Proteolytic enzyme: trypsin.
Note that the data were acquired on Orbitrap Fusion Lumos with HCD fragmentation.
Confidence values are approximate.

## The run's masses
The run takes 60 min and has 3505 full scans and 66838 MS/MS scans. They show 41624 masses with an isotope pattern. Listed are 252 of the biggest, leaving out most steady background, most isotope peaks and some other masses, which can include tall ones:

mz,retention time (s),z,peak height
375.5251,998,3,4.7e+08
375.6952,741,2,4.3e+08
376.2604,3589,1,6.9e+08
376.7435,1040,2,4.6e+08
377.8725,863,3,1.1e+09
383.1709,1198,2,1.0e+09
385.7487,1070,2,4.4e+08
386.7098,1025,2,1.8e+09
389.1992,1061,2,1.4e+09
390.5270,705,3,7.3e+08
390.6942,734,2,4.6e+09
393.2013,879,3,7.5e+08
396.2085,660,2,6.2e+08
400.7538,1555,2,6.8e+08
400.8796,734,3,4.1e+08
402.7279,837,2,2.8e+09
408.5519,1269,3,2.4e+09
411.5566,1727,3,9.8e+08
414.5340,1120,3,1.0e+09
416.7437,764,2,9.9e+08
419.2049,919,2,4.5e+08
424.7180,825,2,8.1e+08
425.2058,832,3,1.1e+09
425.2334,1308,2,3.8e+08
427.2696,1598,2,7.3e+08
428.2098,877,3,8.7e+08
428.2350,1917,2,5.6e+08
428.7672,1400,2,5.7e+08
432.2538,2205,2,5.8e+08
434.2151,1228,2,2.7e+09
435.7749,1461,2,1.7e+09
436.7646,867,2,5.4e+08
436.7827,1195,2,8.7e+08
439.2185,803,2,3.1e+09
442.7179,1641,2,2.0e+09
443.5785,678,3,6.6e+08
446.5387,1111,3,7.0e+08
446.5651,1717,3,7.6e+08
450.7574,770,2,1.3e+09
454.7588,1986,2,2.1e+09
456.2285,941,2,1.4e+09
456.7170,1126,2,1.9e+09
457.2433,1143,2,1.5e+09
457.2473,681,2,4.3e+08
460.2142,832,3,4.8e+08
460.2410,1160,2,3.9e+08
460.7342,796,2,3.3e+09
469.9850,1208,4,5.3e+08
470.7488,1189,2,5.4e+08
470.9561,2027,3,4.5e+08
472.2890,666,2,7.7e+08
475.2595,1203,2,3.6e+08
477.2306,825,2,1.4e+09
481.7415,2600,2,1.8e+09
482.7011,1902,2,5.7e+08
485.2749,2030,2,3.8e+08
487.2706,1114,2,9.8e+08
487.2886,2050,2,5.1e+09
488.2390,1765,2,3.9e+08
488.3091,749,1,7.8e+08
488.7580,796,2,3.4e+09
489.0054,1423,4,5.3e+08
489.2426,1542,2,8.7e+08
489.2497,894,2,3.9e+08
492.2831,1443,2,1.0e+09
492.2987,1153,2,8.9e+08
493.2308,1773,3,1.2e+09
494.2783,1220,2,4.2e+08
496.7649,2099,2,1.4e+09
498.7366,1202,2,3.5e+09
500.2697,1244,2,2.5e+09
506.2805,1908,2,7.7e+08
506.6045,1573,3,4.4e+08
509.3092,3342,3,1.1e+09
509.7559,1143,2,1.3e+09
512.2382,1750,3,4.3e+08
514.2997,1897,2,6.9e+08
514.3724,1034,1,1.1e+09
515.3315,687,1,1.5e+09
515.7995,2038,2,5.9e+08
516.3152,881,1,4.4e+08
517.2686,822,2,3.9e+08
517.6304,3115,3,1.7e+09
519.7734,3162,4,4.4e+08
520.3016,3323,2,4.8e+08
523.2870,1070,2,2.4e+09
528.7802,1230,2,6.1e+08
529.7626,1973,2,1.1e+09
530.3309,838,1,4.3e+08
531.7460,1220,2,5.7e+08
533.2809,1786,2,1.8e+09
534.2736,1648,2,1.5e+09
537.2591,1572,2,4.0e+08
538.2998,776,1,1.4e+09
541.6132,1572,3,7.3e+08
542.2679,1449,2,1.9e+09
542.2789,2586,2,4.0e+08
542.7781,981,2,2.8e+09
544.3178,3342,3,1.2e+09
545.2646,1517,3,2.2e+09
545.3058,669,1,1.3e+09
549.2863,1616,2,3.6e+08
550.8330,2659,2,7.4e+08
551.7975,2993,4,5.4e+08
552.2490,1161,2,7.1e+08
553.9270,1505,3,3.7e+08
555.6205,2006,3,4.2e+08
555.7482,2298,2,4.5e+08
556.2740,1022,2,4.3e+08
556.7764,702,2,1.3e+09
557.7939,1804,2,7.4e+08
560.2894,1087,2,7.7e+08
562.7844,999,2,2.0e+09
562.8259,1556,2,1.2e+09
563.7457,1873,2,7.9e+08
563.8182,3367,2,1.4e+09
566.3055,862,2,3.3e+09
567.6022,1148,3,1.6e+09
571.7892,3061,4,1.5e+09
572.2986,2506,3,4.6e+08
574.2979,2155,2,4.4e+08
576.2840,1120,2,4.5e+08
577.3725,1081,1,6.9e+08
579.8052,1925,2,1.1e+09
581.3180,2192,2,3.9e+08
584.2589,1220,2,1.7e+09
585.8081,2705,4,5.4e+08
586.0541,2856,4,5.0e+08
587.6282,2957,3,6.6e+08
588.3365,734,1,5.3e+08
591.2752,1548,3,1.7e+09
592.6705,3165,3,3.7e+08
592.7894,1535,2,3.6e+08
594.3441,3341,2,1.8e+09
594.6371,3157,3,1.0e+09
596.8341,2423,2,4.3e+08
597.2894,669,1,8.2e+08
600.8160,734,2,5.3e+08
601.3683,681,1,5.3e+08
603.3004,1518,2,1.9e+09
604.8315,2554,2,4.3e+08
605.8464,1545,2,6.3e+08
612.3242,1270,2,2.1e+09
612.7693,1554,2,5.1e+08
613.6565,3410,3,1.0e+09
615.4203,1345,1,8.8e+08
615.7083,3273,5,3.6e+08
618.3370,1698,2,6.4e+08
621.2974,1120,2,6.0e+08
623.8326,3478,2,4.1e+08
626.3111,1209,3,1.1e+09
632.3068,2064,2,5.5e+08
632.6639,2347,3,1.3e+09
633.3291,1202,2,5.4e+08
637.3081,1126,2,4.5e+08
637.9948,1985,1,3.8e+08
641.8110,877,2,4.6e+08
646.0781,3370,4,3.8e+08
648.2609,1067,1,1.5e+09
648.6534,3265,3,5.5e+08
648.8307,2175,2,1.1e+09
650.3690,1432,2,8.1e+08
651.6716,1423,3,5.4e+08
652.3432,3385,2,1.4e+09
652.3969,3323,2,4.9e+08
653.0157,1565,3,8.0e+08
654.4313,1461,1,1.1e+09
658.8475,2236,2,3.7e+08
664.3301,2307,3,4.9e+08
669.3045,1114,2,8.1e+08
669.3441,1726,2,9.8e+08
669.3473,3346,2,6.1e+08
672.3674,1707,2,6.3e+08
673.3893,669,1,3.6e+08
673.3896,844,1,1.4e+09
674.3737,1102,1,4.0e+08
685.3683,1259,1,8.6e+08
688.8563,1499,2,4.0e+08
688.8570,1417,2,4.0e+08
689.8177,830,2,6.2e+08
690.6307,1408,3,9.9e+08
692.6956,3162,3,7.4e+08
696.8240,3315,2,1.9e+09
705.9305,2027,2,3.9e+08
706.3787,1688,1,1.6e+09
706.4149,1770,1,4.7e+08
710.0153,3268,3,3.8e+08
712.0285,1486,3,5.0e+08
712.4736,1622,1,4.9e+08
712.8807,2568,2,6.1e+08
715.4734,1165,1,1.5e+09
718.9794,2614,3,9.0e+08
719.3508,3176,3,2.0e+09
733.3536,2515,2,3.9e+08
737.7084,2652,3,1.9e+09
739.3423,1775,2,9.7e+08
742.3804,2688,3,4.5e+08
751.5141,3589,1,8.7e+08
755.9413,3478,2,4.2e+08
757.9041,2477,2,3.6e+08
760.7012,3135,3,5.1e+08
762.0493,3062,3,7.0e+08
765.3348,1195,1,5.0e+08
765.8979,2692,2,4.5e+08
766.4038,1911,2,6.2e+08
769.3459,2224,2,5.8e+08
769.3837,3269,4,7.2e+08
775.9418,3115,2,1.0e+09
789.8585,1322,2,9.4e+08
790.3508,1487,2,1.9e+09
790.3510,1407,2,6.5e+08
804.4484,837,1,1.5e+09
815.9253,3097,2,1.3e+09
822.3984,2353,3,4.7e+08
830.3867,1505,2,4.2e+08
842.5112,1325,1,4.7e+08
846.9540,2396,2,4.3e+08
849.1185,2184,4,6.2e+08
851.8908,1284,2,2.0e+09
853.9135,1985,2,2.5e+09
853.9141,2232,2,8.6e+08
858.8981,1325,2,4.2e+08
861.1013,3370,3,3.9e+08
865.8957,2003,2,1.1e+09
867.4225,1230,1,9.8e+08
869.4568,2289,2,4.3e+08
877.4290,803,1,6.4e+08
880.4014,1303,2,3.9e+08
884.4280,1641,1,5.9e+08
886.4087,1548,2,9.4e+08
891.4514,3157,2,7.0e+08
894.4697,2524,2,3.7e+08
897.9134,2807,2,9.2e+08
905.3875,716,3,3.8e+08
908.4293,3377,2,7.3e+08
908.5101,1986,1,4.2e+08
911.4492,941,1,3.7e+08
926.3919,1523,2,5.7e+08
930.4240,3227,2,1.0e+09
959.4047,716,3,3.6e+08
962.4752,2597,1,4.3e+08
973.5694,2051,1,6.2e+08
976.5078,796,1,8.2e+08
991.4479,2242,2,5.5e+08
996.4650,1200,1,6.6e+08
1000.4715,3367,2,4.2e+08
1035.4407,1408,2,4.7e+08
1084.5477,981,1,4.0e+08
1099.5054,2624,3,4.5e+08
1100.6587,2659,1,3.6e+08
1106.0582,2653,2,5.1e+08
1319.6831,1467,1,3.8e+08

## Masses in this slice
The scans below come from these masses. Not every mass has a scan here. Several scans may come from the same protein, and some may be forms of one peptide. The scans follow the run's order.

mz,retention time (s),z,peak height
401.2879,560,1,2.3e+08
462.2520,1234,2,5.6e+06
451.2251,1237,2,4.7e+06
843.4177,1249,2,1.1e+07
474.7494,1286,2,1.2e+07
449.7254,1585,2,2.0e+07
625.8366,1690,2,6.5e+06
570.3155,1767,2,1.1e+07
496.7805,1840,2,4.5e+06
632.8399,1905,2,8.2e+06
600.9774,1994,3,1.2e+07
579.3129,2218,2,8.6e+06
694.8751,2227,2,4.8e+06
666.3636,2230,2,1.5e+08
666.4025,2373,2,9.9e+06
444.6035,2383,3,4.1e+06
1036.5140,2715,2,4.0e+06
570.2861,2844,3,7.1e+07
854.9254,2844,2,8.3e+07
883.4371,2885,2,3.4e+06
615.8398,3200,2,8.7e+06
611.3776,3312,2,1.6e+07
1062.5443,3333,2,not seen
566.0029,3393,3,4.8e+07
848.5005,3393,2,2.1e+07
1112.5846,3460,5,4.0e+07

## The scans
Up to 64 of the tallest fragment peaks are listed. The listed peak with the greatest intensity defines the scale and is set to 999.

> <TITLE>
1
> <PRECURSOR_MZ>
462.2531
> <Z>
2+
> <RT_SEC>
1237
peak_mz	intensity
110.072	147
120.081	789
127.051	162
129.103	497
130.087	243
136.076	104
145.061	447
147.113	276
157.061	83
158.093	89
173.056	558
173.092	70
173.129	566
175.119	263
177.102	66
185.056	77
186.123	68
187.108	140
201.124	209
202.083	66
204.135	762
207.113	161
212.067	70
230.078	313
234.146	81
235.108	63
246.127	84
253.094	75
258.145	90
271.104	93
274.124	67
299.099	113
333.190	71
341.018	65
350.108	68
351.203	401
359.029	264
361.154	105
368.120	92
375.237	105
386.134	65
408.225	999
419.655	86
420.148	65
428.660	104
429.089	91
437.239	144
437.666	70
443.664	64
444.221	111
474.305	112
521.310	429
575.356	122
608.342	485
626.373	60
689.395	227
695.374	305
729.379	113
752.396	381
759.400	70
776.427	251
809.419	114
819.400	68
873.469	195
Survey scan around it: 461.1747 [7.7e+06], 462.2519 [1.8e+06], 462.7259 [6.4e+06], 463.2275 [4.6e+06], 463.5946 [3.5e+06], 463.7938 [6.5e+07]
Possible identities:
1. FSNTVSLR (99%)
Fragment annotation: y(1) (175.119); y(3) (375.237); y(4) (474.305); y(5) (575.356); y(6) (689.395); y(7) (776.427); b(2) (235.108); y(1)-NH3 (158.093); y(7)-NH3 (759.400); a(2) (207.113); immonium F (120.081)

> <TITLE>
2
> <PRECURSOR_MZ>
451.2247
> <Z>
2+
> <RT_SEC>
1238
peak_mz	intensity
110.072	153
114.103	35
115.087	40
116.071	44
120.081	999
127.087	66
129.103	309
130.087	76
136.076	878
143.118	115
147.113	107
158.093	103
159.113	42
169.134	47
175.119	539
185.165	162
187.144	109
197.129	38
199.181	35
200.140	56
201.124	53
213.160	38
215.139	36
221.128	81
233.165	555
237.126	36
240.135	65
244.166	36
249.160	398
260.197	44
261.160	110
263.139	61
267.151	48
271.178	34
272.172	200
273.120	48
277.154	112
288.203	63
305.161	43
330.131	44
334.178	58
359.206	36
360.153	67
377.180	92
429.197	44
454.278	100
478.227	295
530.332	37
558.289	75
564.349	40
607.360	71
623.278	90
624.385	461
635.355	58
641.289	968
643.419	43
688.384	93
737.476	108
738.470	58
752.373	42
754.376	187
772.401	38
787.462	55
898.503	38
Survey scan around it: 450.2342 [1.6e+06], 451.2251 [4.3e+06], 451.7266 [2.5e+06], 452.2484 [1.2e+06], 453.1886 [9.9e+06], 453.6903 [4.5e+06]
Possible identities:
1. FLYTSDR (98%)
Fragment annotation: y(1) (175.119); y(3) (377.180); y(4) (478.227); y(5) (641.289); y(6) (754.376); b(2) (261.160); y(1)-NH3 (158.093); y(2)-NH3 (273.120); y(3)-NH3 (360.153); y(5)-H2O (623.278); a(2) (233.165); LY-CO internal (249.160); LY internal (277.154); immonium F (120.081); immonium Y (136.076)

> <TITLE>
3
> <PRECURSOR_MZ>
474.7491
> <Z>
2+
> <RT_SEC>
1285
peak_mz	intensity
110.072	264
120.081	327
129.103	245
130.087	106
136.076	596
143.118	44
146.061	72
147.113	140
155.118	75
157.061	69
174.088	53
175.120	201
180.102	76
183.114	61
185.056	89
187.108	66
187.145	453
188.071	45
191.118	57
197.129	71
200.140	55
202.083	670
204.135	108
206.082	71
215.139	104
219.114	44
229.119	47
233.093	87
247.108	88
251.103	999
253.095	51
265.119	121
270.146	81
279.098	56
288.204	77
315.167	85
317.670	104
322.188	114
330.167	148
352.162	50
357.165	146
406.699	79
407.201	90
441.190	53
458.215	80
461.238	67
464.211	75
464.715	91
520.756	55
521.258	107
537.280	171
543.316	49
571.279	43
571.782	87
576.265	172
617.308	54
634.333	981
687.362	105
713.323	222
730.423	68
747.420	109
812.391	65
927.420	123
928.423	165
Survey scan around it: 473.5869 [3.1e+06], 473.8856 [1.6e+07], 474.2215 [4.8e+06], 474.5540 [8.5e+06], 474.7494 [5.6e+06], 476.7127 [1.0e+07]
Possible identities:
1. SNLPSQFR (98%)
Fragment annotation: y(1) (175.120); y(2) (322.188); y(4) (537.280); y(5) (634.333); y(5)²⁺ (317.670); y(6) (747.420); b(2) (202.083); b(3) (315.167); y(5)-NH3 (617.308); b(2)-NH3 (185.056); a(2) (174.088); immonium F (120.081)
Probably mixed in: DYTLDVHDEQGK/3 at m/z 473.89, with y(1) (147.113); y(2) (204.135); b(2) (279.098); y(4) (461.238); y(5) (576.265); y(6) (713.323); y(7) (812.391); y(8) (927.420)

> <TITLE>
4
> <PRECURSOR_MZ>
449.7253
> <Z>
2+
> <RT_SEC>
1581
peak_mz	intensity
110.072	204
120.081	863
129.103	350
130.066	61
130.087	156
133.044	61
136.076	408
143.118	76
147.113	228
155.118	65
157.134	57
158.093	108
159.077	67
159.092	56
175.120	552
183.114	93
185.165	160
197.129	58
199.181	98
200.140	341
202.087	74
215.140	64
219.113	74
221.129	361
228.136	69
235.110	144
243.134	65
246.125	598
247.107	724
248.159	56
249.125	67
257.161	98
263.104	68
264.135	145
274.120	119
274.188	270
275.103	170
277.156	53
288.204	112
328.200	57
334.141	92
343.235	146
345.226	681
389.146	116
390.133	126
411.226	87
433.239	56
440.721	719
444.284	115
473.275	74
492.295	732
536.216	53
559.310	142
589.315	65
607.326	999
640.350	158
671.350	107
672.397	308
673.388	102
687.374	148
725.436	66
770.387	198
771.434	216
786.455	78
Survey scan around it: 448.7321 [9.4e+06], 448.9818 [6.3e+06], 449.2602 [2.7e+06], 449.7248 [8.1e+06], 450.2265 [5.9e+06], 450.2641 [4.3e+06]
Possible identities:
1. QYDFAVR (99%)
Fragment annotation: y(1) (175.120); y(2) (274.188); y(3) (345.226); y(4) (492.295); y(5) (607.326); y(6) (770.387); y(1)-NH3 (158.093); y(2)-NH3 (257.161); y(3)-NH3 (328.200); y(5)-H2O (589.315); b(2)-H2O (274.120); b(2)-NH3 (275.103); b(3)-H2O (389.146); b(3)-NH3 (390.133); b(4)-H2O (536.216); a(2) (264.135); prec-H2O²⁺ (440.721); FA internal (219.113); DF-CO internal (235.110); DF internal (263.104); DFA internal (334.141); immonium F (120.081); immonium Y (136.076)

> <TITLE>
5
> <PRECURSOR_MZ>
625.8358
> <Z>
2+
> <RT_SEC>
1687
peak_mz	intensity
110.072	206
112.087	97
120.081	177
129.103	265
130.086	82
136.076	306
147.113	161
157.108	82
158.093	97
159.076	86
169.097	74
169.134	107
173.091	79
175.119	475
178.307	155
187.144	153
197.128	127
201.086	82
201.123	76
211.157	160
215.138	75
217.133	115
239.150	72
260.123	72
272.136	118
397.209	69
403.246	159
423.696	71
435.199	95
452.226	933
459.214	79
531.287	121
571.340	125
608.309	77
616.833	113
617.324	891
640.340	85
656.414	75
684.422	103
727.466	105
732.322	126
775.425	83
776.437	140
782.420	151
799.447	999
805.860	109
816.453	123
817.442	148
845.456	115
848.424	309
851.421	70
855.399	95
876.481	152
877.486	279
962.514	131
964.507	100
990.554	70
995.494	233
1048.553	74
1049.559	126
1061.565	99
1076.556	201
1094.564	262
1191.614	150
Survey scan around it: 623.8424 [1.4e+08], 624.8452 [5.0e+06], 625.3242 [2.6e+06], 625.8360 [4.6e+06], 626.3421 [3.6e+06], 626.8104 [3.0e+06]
Possible identities:
1. RVFPAIDYNR (99%)
Fragment annotation: y(1) (175.119); y(3) (452.226); y(7) (848.424); y(8) (995.494); y(9) (1094.564); b(3) (403.246); b(5) (571.340); b(6) (684.422); b(7) (799.447); b(8) (962.514); b(9) (1076.556); y(1)-H2O (157.108); y(1)-NH3 (158.093); y(2)-NH3 (272.136); y(3)-NH3 (435.199); b(2)-NH3 (239.150); b(7)-NH3 (782.420); a(9) (1048.553); prec-H2O²⁺ (616.833); prec-NH3²⁺ (617.324); PA internal (169.097); PAID internal (397.209); immonium R-NH3 (112.087); immonium F (120.081); immonium Y (136.076)

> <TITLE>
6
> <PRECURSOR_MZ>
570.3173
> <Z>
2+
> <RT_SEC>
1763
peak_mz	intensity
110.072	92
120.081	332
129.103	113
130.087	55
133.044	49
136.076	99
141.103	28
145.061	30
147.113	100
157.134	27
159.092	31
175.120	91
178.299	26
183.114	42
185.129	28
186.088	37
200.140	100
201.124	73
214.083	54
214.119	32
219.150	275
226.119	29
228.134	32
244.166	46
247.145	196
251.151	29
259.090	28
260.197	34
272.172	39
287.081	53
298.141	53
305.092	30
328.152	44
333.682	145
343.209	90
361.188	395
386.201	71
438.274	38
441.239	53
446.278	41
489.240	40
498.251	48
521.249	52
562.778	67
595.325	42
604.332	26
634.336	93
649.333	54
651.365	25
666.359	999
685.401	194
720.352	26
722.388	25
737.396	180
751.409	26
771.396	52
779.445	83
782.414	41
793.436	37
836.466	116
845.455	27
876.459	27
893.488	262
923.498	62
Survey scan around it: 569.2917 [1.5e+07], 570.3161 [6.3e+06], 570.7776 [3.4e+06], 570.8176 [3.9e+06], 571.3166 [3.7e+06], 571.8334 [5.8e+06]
Possible identities:
1. FVNLPPEAPR (99%)
Fragment annotation: y(1) (175.120); y(2) (272.172); y(3) (343.209); y(6) (666.359); y(6)²⁺ (333.682); y(7) (779.445); y(8) (893.488); b(2) (247.145); b(3) (361.188); y(6)-NH3 (649.333); y(8)-NH3 (876.459); a(2) (219.150); NL-CO internal (200.140); VN internal (214.119); NL internal (228.134); PEA internal (298.141); immonium F (120.081)

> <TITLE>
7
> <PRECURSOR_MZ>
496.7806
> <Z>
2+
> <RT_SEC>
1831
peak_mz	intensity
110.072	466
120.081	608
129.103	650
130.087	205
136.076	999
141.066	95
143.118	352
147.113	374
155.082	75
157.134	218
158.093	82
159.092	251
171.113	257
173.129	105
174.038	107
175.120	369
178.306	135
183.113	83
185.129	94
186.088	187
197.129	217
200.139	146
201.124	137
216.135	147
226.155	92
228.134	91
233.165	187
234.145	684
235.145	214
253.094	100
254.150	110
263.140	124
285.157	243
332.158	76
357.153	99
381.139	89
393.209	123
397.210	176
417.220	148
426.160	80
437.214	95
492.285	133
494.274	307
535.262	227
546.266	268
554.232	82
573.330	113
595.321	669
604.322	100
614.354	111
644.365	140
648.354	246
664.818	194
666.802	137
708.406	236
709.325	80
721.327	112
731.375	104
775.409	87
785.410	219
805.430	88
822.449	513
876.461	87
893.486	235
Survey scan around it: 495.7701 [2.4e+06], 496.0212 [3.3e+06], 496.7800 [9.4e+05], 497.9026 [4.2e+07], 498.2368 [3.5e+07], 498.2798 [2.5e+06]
Possible identities:
1. VANLTAFTR (99%)
Fragment annotation: y(1) (175.120); y(4) (494.274); y(5) (595.321); y(6) (708.406); y(7) (822.449); y(8) (893.486); b(2) (171.113); b(3) (285.157); y(1)-NH3 (158.093); y(8)-NH3 (876.461); a(2) (143.118); immonium F (120.081)

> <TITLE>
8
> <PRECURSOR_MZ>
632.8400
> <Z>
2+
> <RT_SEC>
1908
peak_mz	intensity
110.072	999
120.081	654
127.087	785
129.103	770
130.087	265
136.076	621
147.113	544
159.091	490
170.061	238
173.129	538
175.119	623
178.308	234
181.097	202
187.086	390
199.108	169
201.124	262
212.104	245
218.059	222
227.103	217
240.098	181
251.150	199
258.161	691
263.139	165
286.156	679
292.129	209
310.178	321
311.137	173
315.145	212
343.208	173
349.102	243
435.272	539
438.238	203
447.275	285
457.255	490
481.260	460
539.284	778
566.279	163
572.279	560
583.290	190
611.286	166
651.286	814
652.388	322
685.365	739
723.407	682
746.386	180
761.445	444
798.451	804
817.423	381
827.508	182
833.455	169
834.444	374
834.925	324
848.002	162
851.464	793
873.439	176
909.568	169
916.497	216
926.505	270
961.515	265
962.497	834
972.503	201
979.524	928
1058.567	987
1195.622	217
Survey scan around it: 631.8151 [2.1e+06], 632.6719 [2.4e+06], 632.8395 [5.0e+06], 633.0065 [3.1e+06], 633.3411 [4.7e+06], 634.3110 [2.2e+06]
Possible identities:
1. VWQQAITQYK (99%)
Fragment annotation: y(1) (147.113); y(2) (310.178); y(3) (438.238); y(4) (539.284); y(6) (723.407); y(7) (851.464); y(8) (979.524); b(2) (286.156); y(1)-H2O (129.103); y(1)-NH3 (130.087); y(7)-H2O (833.455); y(7)-NH3 (834.444); y(8)-H2O (961.515); y(8)-NH3 (962.497); y(8)-H2O²⁺ (481.260); a(2) (258.161); immonium Y (136.076); immonium W (159.091)

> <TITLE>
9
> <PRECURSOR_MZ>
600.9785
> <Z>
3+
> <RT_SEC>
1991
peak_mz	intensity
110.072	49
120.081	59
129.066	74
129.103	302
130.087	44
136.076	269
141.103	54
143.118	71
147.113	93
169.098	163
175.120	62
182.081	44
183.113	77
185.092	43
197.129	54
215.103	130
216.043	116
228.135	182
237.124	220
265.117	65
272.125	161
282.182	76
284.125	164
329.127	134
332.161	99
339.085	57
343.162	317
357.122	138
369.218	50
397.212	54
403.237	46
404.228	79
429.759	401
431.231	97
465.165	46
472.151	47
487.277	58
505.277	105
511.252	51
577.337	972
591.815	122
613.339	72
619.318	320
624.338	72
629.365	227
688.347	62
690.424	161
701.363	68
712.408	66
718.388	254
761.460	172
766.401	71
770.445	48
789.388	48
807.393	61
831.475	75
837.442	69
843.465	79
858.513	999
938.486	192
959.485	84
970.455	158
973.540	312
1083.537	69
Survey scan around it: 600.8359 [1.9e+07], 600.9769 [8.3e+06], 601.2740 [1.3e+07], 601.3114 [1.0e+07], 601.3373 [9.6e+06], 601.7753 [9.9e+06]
Possible identities:
1. IKN[+0.9840]GEYTYIVNTTAGR (80%)
2. something else (20%)
Fragment annotation: y(1) (175.120); y(4) (404.228); y(5) (505.277); y(6) (619.318); y(7) (718.388); y(8) (831.475); b(7) (807.393); b(8) (970.455); b(9) (1083.537); b(10)²⁺ (591.815); y(7)-NH3 (701.363); b(4)-NH3 (397.212); b(7)-H2O (789.388); immonium Y (136.076)

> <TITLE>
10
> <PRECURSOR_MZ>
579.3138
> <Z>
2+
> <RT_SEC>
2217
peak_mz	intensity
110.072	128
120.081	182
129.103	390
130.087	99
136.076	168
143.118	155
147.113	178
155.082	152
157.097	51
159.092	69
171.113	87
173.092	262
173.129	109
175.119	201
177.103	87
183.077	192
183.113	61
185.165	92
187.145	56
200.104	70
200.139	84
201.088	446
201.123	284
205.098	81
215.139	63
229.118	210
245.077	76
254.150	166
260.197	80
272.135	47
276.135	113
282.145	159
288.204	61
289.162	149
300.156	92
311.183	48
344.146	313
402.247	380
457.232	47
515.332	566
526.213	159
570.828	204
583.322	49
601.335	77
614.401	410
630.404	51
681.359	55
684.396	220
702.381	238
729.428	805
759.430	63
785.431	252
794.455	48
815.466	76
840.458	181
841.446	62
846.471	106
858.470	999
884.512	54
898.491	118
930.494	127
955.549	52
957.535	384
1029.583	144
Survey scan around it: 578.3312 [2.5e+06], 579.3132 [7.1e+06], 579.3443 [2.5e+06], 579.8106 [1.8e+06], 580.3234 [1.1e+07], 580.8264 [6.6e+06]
Possible identities: no reliable match

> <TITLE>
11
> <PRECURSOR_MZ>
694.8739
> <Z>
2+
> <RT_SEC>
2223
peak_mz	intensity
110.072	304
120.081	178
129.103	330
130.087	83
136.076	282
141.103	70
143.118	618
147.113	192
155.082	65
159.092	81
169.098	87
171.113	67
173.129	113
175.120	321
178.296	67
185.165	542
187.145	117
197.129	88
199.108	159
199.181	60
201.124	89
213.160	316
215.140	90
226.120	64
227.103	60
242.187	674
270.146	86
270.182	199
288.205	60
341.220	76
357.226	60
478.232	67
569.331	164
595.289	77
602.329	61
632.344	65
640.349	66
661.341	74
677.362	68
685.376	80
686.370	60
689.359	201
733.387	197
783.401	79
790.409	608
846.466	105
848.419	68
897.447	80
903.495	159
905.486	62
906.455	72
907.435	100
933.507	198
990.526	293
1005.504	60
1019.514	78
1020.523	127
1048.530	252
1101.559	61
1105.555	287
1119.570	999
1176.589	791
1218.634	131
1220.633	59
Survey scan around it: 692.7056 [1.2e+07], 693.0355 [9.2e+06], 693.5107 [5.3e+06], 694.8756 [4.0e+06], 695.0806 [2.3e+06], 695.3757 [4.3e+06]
Possible identities:
1. LVADSITSQLE[+57.0215]R (45%)
2. [+57.0215]-LVADSITSQLER (25%)
3. something else (30%)
Fragment annotation, taking the likeliest candidate: y(1) (175.120); y(4) (602.329); y(5) (689.359); y(6) (790.409); y(7) (903.495); y(8) (990.526); y(9) (1105.555); y(10) (1176.589); b(2) (213.160); a(2) (185.165)

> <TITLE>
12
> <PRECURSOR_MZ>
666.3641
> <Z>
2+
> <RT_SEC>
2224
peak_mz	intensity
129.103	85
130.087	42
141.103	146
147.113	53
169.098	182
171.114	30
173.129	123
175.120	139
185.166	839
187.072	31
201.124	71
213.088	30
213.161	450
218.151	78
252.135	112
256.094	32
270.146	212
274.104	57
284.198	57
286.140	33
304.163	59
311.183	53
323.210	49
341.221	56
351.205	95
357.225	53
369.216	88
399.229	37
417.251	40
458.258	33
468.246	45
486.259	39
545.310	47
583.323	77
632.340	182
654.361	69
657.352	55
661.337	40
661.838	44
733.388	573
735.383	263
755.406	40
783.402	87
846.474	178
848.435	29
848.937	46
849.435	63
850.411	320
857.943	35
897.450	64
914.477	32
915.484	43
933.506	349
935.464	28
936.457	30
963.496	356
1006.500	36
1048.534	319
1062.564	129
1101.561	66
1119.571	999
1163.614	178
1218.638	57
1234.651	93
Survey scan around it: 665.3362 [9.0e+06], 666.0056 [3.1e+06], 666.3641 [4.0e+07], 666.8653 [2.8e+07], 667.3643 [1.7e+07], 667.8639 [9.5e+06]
Possible identities:
1. LVADSITSQLER (99%)
Fragment annotation: y(1) (175.120); y(2) (304.163); y(3) (417.251); y(4) (545.310); y(5) (632.340); y(6) (733.388); y(7) (846.474); y(8) (933.506); y(9) (1048.534); y(10) (1119.571); y(11) (1218.638); b(2) (213.161); b(3) (284.198); b(4) (399.229); b(5) (486.259); b(9) (915.484); y(10)-H2O (1101.561); b(5)-H2O (468.246); a(2) (185.166); VA internal (171.114); SI-CO internal (173.129); AD internal (187.072); SI internal (201.124); ADS-H2O internal (256.094); ADS internal (274.104); VAD internal (286.140)

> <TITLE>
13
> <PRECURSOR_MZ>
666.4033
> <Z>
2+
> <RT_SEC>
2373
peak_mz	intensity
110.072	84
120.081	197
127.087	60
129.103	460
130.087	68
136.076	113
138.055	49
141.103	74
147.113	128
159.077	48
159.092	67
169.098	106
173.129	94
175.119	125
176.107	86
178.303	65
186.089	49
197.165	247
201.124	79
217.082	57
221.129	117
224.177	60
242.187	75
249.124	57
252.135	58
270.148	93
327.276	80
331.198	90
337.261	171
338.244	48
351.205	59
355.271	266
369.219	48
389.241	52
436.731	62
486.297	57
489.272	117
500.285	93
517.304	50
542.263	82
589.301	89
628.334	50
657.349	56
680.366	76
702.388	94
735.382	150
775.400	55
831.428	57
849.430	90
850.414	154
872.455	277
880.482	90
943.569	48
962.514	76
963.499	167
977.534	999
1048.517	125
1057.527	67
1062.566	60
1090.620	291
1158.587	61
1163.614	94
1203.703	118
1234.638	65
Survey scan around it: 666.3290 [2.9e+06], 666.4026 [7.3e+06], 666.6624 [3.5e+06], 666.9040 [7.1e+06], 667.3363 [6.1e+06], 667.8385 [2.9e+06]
Possible identities:
1. KLLPSLYQLEK (99%)
Fragment annotation: y(1) (147.113); y(3) (389.241); y(4) (517.304); y(5) (680.366); y(7) (880.482); y(8) (977.534); y(8)²⁺ (489.272); y(9) (1090.620); y(10) (1203.703); b(2) (242.187); b(3) (355.271); b(8) (943.569); y(1)-H2O (129.103); y(1)-NH3 (130.087); b(2)-H2O (224.177); b(3)-H2O (337.261); b(3)-NH3 (338.244); a(3) (327.276); PSLYQ internal (589.301); PSLYQL internal (702.388); immonium Y (136.076)

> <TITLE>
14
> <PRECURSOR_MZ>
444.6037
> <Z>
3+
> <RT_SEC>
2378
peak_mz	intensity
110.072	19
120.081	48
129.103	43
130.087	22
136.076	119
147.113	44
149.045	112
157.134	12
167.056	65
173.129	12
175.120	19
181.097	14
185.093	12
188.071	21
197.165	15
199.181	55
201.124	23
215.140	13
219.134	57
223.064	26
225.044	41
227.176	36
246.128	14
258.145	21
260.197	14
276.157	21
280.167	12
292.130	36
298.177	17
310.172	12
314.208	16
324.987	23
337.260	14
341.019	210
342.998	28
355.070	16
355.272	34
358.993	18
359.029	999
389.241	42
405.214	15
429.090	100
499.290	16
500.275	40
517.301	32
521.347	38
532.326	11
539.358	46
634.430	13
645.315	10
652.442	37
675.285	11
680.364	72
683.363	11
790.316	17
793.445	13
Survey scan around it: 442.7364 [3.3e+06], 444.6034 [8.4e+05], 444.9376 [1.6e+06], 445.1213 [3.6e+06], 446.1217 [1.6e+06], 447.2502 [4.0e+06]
Same neutral mass as scan 13, at another charge and at about the same time. The peaks in common include that scan's b(3), y(1), y(3), y(4) and y(5).
Possible identities:
1. KLLPSLYQLEK (99%)
Fragment annotation: y(1) (147.113); y(2) (276.157); y(3) (389.241); y(4) (517.301); y(5) (680.364); y(6) (793.445); b(3) (355.272); b(5) (539.358); b(6) (652.442); y(1)-H2O (129.103); y(1)-NH3 (130.087); y(2)-H2O (258.145); y(4)-H2O (499.290); y(4)-NH3 (500.275); b(3)-H2O (337.260); b(5)-H2O (521.347); b(6)-H2O (634.430); LPS-H2O internal (280.167); LPS internal (298.177); LYQ internal (405.214); immonium Y (136.076)

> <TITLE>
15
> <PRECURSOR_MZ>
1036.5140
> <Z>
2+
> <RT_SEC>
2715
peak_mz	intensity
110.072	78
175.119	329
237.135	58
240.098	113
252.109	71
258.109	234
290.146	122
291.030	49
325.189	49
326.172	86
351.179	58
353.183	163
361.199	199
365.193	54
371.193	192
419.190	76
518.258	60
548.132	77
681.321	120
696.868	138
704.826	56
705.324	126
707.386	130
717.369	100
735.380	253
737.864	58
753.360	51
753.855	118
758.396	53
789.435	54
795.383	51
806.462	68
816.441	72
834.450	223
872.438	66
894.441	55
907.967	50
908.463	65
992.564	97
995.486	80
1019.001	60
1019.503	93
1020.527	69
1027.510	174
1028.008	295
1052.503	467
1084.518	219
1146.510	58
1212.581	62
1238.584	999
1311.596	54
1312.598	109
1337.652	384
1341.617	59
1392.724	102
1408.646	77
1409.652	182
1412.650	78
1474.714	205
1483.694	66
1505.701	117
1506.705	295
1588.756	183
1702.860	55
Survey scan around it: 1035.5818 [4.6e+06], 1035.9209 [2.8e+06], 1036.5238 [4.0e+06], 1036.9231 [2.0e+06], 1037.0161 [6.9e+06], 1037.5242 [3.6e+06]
Possible identities:
1. EQLLNHVWGTNVYVEDR (99%)
Fragment annotation: y(1) (175.119); y(2) (290.146); y(3) (419.190); y(4) (518.258); y(5) (681.321); y(7) (894.441); y(8) (995.486); y(9) (1052.503); y(10) (1238.584); y(11) (1337.652); y(12) (1474.714); y(12)²⁺ (737.864); y(13) (1588.756); y(15)²⁺ (907.967); b(2) (258.109); b(3) (371.193); b(6) (735.380); b(7) (834.450); b(8) (1020.527); b(2)-H2O (240.098); b(3)-H2O (353.183); b(6)-H2O (717.369); b(7)-H2O (816.441); a(6) (707.386); prec-H2O²⁺ (1027.510); prec-NH3²⁺ (1028.008); HV internal (237.135); NH internal (252.109); NHV internal (351.179); LNH internal (365.193); immonium H (110.072); y(15)²⁺+i (908.463)

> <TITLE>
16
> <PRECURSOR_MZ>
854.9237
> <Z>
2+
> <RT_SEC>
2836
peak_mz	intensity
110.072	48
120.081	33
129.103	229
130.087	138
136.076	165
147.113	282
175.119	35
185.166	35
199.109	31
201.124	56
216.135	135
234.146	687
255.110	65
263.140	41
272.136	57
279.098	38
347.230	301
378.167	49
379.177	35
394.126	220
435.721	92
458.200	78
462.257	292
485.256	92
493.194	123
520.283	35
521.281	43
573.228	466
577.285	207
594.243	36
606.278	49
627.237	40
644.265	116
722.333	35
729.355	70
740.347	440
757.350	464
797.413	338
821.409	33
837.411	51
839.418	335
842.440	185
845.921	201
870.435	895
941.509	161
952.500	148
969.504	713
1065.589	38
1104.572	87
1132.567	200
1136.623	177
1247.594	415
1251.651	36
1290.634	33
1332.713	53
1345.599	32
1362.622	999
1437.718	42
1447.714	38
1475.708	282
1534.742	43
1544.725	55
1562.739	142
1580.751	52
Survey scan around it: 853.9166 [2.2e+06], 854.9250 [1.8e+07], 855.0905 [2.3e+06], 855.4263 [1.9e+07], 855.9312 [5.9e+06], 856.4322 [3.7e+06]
Possible identities:
1. DRGEDALIVYDDLSK (99%)
Fragment annotation: y(1) (147.113); y(2) (234.146); y(3) (347.230); y(4) (462.257); y(5) (577.285); y(6) (740.347); y(7) (839.418); y(8) (952.500); y(9) (1065.589); y(10) (1136.623); y(11) (1251.651); y(13) (1437.718); y(14)²⁺ (797.413); b(2) (272.136); b(4) (458.200); b(5) (573.228); b(6) (644.265); b(7) (757.350); b(7)²⁺ (379.177); b(8) (870.435); b(8)²⁺ (435.721); b(9) (969.504); b(9)²⁺ (485.256); b(10) (1132.567); b(11) (1247.594); b(12) (1362.622); b(13) (1475.708); b(14) (1562.739); y(1)-H2O (129.103); y(1)-NH3 (130.087); y(2)-H2O (216.135); y(6)-H2O (722.333); y(7)-H2O (821.409); b(2)-NH3 (255.110); b(6)-NH3 (627.237); b(12)-NH3 (1345.599); b(13)-H2O²⁺ (729.355); b(14)-H2O (1544.725); a(8) (842.440); a(9) (941.509); a(10) (1104.572); a(13) (1447.714); a(14) (1534.742); prec-H2O²⁺ (845.921); LS internal (201.124); VY internal (263.140); YD internal (279.098); VYD internal (378.167); YDD internal (394.126); VYDD internal (493.194); immonium Y (136.076)

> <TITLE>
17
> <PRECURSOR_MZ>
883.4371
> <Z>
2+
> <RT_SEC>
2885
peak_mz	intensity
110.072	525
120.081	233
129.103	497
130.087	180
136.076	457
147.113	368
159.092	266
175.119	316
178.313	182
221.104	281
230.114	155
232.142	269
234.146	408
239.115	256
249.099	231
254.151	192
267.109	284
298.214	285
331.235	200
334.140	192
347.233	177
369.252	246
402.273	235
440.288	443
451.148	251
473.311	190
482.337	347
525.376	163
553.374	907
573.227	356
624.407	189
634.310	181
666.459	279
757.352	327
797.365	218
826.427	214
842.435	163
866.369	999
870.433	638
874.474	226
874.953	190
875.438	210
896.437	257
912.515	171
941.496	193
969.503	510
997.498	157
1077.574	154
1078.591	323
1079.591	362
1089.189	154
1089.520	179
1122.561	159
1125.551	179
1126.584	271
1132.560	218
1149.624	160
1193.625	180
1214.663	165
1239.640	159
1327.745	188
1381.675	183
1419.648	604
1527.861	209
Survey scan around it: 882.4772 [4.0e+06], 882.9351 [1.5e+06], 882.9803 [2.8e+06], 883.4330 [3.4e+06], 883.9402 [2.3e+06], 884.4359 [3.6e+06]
Possible identities:
1. DRGEDALIVYDD[+57.0215]LSK (40%)
2. DRGEDALIVYD[+57.0215]DLSK (30%)
3. something else (30%)
Fragment annotation, taking the likeliest candidate: y(1) (147.113); y(2) (234.146); y(3) (347.233); y(5) (634.310); y(6) (797.365); y(7) (896.437); y(10) (1193.625); b(5) (573.227); b(7) (757.352); b(8) (870.433); b(9) (969.503); b(10) (1132.560); b(12) (1419.648); y(1)-H2O (129.103); y(1)-NH3 (130.087); a(8) (842.435); ALI internal (298.214); YDD[+57.0215] internal (451.148); immonium Y (136.076)

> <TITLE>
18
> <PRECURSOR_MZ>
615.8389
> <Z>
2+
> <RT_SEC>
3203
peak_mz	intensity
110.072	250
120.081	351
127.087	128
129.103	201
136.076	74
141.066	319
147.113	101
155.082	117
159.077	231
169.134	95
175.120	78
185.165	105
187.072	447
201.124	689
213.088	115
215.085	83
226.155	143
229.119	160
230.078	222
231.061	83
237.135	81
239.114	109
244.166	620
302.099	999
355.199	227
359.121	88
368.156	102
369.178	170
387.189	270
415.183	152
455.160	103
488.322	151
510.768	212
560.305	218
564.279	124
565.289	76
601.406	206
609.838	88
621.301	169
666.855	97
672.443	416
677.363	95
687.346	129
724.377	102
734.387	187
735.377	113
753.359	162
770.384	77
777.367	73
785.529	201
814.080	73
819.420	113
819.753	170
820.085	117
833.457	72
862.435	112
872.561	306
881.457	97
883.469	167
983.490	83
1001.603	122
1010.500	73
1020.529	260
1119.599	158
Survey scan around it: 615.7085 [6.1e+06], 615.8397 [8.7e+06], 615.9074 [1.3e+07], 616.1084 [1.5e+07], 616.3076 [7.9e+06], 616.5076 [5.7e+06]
Possible identities:
1. DNESLALSILR (99%)
Fragment annotation: y(1) (175.120); y(4) (488.322); y(5) (601.406); y(6) (672.443); y(7) (785.529); y(8) (872.561); y(9) (1001.603); b(2) (230.078); b(3) (359.121)

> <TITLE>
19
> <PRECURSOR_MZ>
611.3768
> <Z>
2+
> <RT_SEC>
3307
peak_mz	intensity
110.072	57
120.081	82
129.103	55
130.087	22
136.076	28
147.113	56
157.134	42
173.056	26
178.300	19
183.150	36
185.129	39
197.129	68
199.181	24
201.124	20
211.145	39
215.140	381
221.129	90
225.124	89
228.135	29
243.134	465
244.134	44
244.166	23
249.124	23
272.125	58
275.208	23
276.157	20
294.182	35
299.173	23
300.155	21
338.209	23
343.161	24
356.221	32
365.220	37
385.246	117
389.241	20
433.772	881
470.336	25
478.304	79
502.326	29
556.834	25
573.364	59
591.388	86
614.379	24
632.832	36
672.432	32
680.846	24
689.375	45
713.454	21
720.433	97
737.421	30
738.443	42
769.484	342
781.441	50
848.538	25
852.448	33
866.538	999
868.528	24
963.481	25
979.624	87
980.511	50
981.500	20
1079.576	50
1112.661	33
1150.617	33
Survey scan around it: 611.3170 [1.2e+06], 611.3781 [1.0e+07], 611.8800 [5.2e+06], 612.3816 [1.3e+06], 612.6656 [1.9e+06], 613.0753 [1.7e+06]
Possible identities:
1. ELLPPVALLEK (99%)
Fragment annotation: y(1) (147.113); y(2) (276.157); y(3) (389.241); y(4) (502.326); y(5) (573.364); y(6) (672.432); y(7) (769.484); y(7)²⁺ (385.246); y(8) (866.538); y(8)²⁺ (433.772); y(9) (979.624); b(2) (243.134); b(3) (356.221); b(7) (720.433); y(1)-H2O (129.103); y(1)-NH3 (130.087); b(2)-H2O (225.124); b(3)-H2O (338.209); a(2) (215.140); AL-CO internal (157.134); LP-CO internal (183.150); AL internal (185.129); PV internal (197.129); LP internal (211.145); PPV internal (294.182); PPVA internal (365.220); PPVAL internal (478.304); PPVALL internal (591.388)

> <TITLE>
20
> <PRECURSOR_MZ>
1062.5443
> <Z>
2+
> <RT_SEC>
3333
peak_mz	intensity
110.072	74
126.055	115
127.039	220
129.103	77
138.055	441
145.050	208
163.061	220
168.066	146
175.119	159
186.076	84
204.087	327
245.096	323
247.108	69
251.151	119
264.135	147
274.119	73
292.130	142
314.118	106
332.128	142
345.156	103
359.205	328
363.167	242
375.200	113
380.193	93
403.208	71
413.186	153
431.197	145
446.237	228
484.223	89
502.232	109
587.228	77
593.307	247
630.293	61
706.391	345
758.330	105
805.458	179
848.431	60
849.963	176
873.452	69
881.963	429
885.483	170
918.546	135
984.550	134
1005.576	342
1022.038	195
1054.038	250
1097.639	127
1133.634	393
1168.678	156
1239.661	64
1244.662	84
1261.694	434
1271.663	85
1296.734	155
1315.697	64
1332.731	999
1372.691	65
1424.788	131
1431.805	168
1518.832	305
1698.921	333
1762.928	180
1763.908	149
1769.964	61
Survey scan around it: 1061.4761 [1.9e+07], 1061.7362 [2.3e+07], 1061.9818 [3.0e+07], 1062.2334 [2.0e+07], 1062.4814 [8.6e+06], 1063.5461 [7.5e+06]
Possible identities:
1. LDGDADLQQALVNAELVPSR (90%)
Fragment annotation: y(1) (175.119); y(3) (359.205); y(8) (885.483); y(9) (984.550); y(10) (1097.639); y(11) (1168.678); y(12) (1296.734); y(13) (1424.788); b(6) (587.228); prec-NH3²⁺ (1054.038)
Probably mixed in: QYAPM[+15.9949]SVAQQSLVLFAAER/2 at m/z 1063.04, with b(2) (292.130); b(3) (363.167); y(3) (375.200); y(4) (446.237); y(5) (593.307); y(6) (706.391); y(7) (805.458); y(8) (918.546); y(9) (1005.576); y(10) (1133.634); y(11) (1261.694); y(12) (1332.731); y(13) (1431.805); y(14) (1518.832); y(16) (1762.928)

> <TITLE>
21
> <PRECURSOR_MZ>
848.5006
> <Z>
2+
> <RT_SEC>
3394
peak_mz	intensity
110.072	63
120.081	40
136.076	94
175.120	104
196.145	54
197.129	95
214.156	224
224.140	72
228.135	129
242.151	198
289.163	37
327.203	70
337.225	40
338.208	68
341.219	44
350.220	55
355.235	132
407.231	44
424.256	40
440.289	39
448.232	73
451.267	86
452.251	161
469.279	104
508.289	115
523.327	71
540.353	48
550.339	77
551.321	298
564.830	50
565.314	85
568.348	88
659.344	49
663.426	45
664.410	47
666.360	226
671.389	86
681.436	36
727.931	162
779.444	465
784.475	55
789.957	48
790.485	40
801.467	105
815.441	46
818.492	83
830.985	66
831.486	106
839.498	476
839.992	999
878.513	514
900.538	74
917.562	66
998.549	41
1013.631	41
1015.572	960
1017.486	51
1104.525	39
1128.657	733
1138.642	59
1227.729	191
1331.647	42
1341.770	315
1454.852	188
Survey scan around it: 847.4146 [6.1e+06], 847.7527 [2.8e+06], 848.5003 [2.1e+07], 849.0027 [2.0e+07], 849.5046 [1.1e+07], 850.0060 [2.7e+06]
Possible identities:
1. QLLNVLHVITLYNR (99%)
Fragment annotation: y(1) (175.120); y(2) (289.163); y(4) (565.314); y(5) (666.360); y(6) (779.444); y(7) (878.513); y(8) (1015.572); y(8)²⁺ (508.289); y(9) (1128.657); y(9)²⁺ (564.830); y(10) (1227.729); y(11) (1341.770); y(11)²⁺ (671.389); y(12) (1454.852); y(12)²⁺ (727.931); y(13)²⁺ (784.475); b(2) (242.151); b(3) (355.235); b(4) (469.279); b(5) (568.348); b(6) (681.436); b(7) (818.492); b(8) (917.562); y(8)-NH3 (998.549); b(2)-H2O (224.140); b(3)-H2O (337.225); b(3)-NH3 (338.208); b(4)-H2O (451.267); b(4)-NH3 (452.251); b(5)-H2O (550.339); b(5)-NH3 (551.321); b(6)-H2O (663.426); b(6)-NH3 (664.410); b(7)-NH3 (801.467); b(8)-NH3 (900.538); a(2) (214.156); a(5) (540.353); prec-H2O²⁺ (839.498); prec-NH3²⁺ (839.992); LN internal (228.135); LNV internal (327.203); LLN internal (341.219); VLH internal (350.220); LLNV internal (440.289); immonium H (110.072); immonium Y (136.076)

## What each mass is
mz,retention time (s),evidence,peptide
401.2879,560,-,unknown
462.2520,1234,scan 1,FSNTVSLR
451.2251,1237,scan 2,FLYTSDR
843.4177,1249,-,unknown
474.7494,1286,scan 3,SNLPSQFR
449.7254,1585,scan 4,QYDFAVR
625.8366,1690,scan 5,RVFPAIDYNR
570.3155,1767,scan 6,FVNLPPEAPR
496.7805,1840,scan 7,VANLTAFTR
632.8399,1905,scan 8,VWQQAITQYK
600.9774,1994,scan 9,IKN[+0.9840]GEYTYIVNTTAGR (uncertain)
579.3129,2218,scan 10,unknown
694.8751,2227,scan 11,LVADSITSQLE[+57.0215]R (only a guess)
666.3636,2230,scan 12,LVADSITSQLER
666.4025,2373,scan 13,KLLPSLYQLEK
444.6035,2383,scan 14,KLLPSLYQLEK
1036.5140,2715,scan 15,EQLLNHVWGTNVYVEDR
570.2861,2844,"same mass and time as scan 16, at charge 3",DRGEDALIVYDDLSK
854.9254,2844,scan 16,DRGEDALIVYDDLSK
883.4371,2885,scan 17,DRGEDALIVYDD[+57.0215]LSK (only a guess)
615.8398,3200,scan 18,DNESLALSILR
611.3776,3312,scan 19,ELLPPVALLEK
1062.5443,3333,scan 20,LDGDADLQQALVNAELVPSR
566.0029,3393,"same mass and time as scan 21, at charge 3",QLLNVLHVITLYNR
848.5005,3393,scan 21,QLLNVLHVITLYNR
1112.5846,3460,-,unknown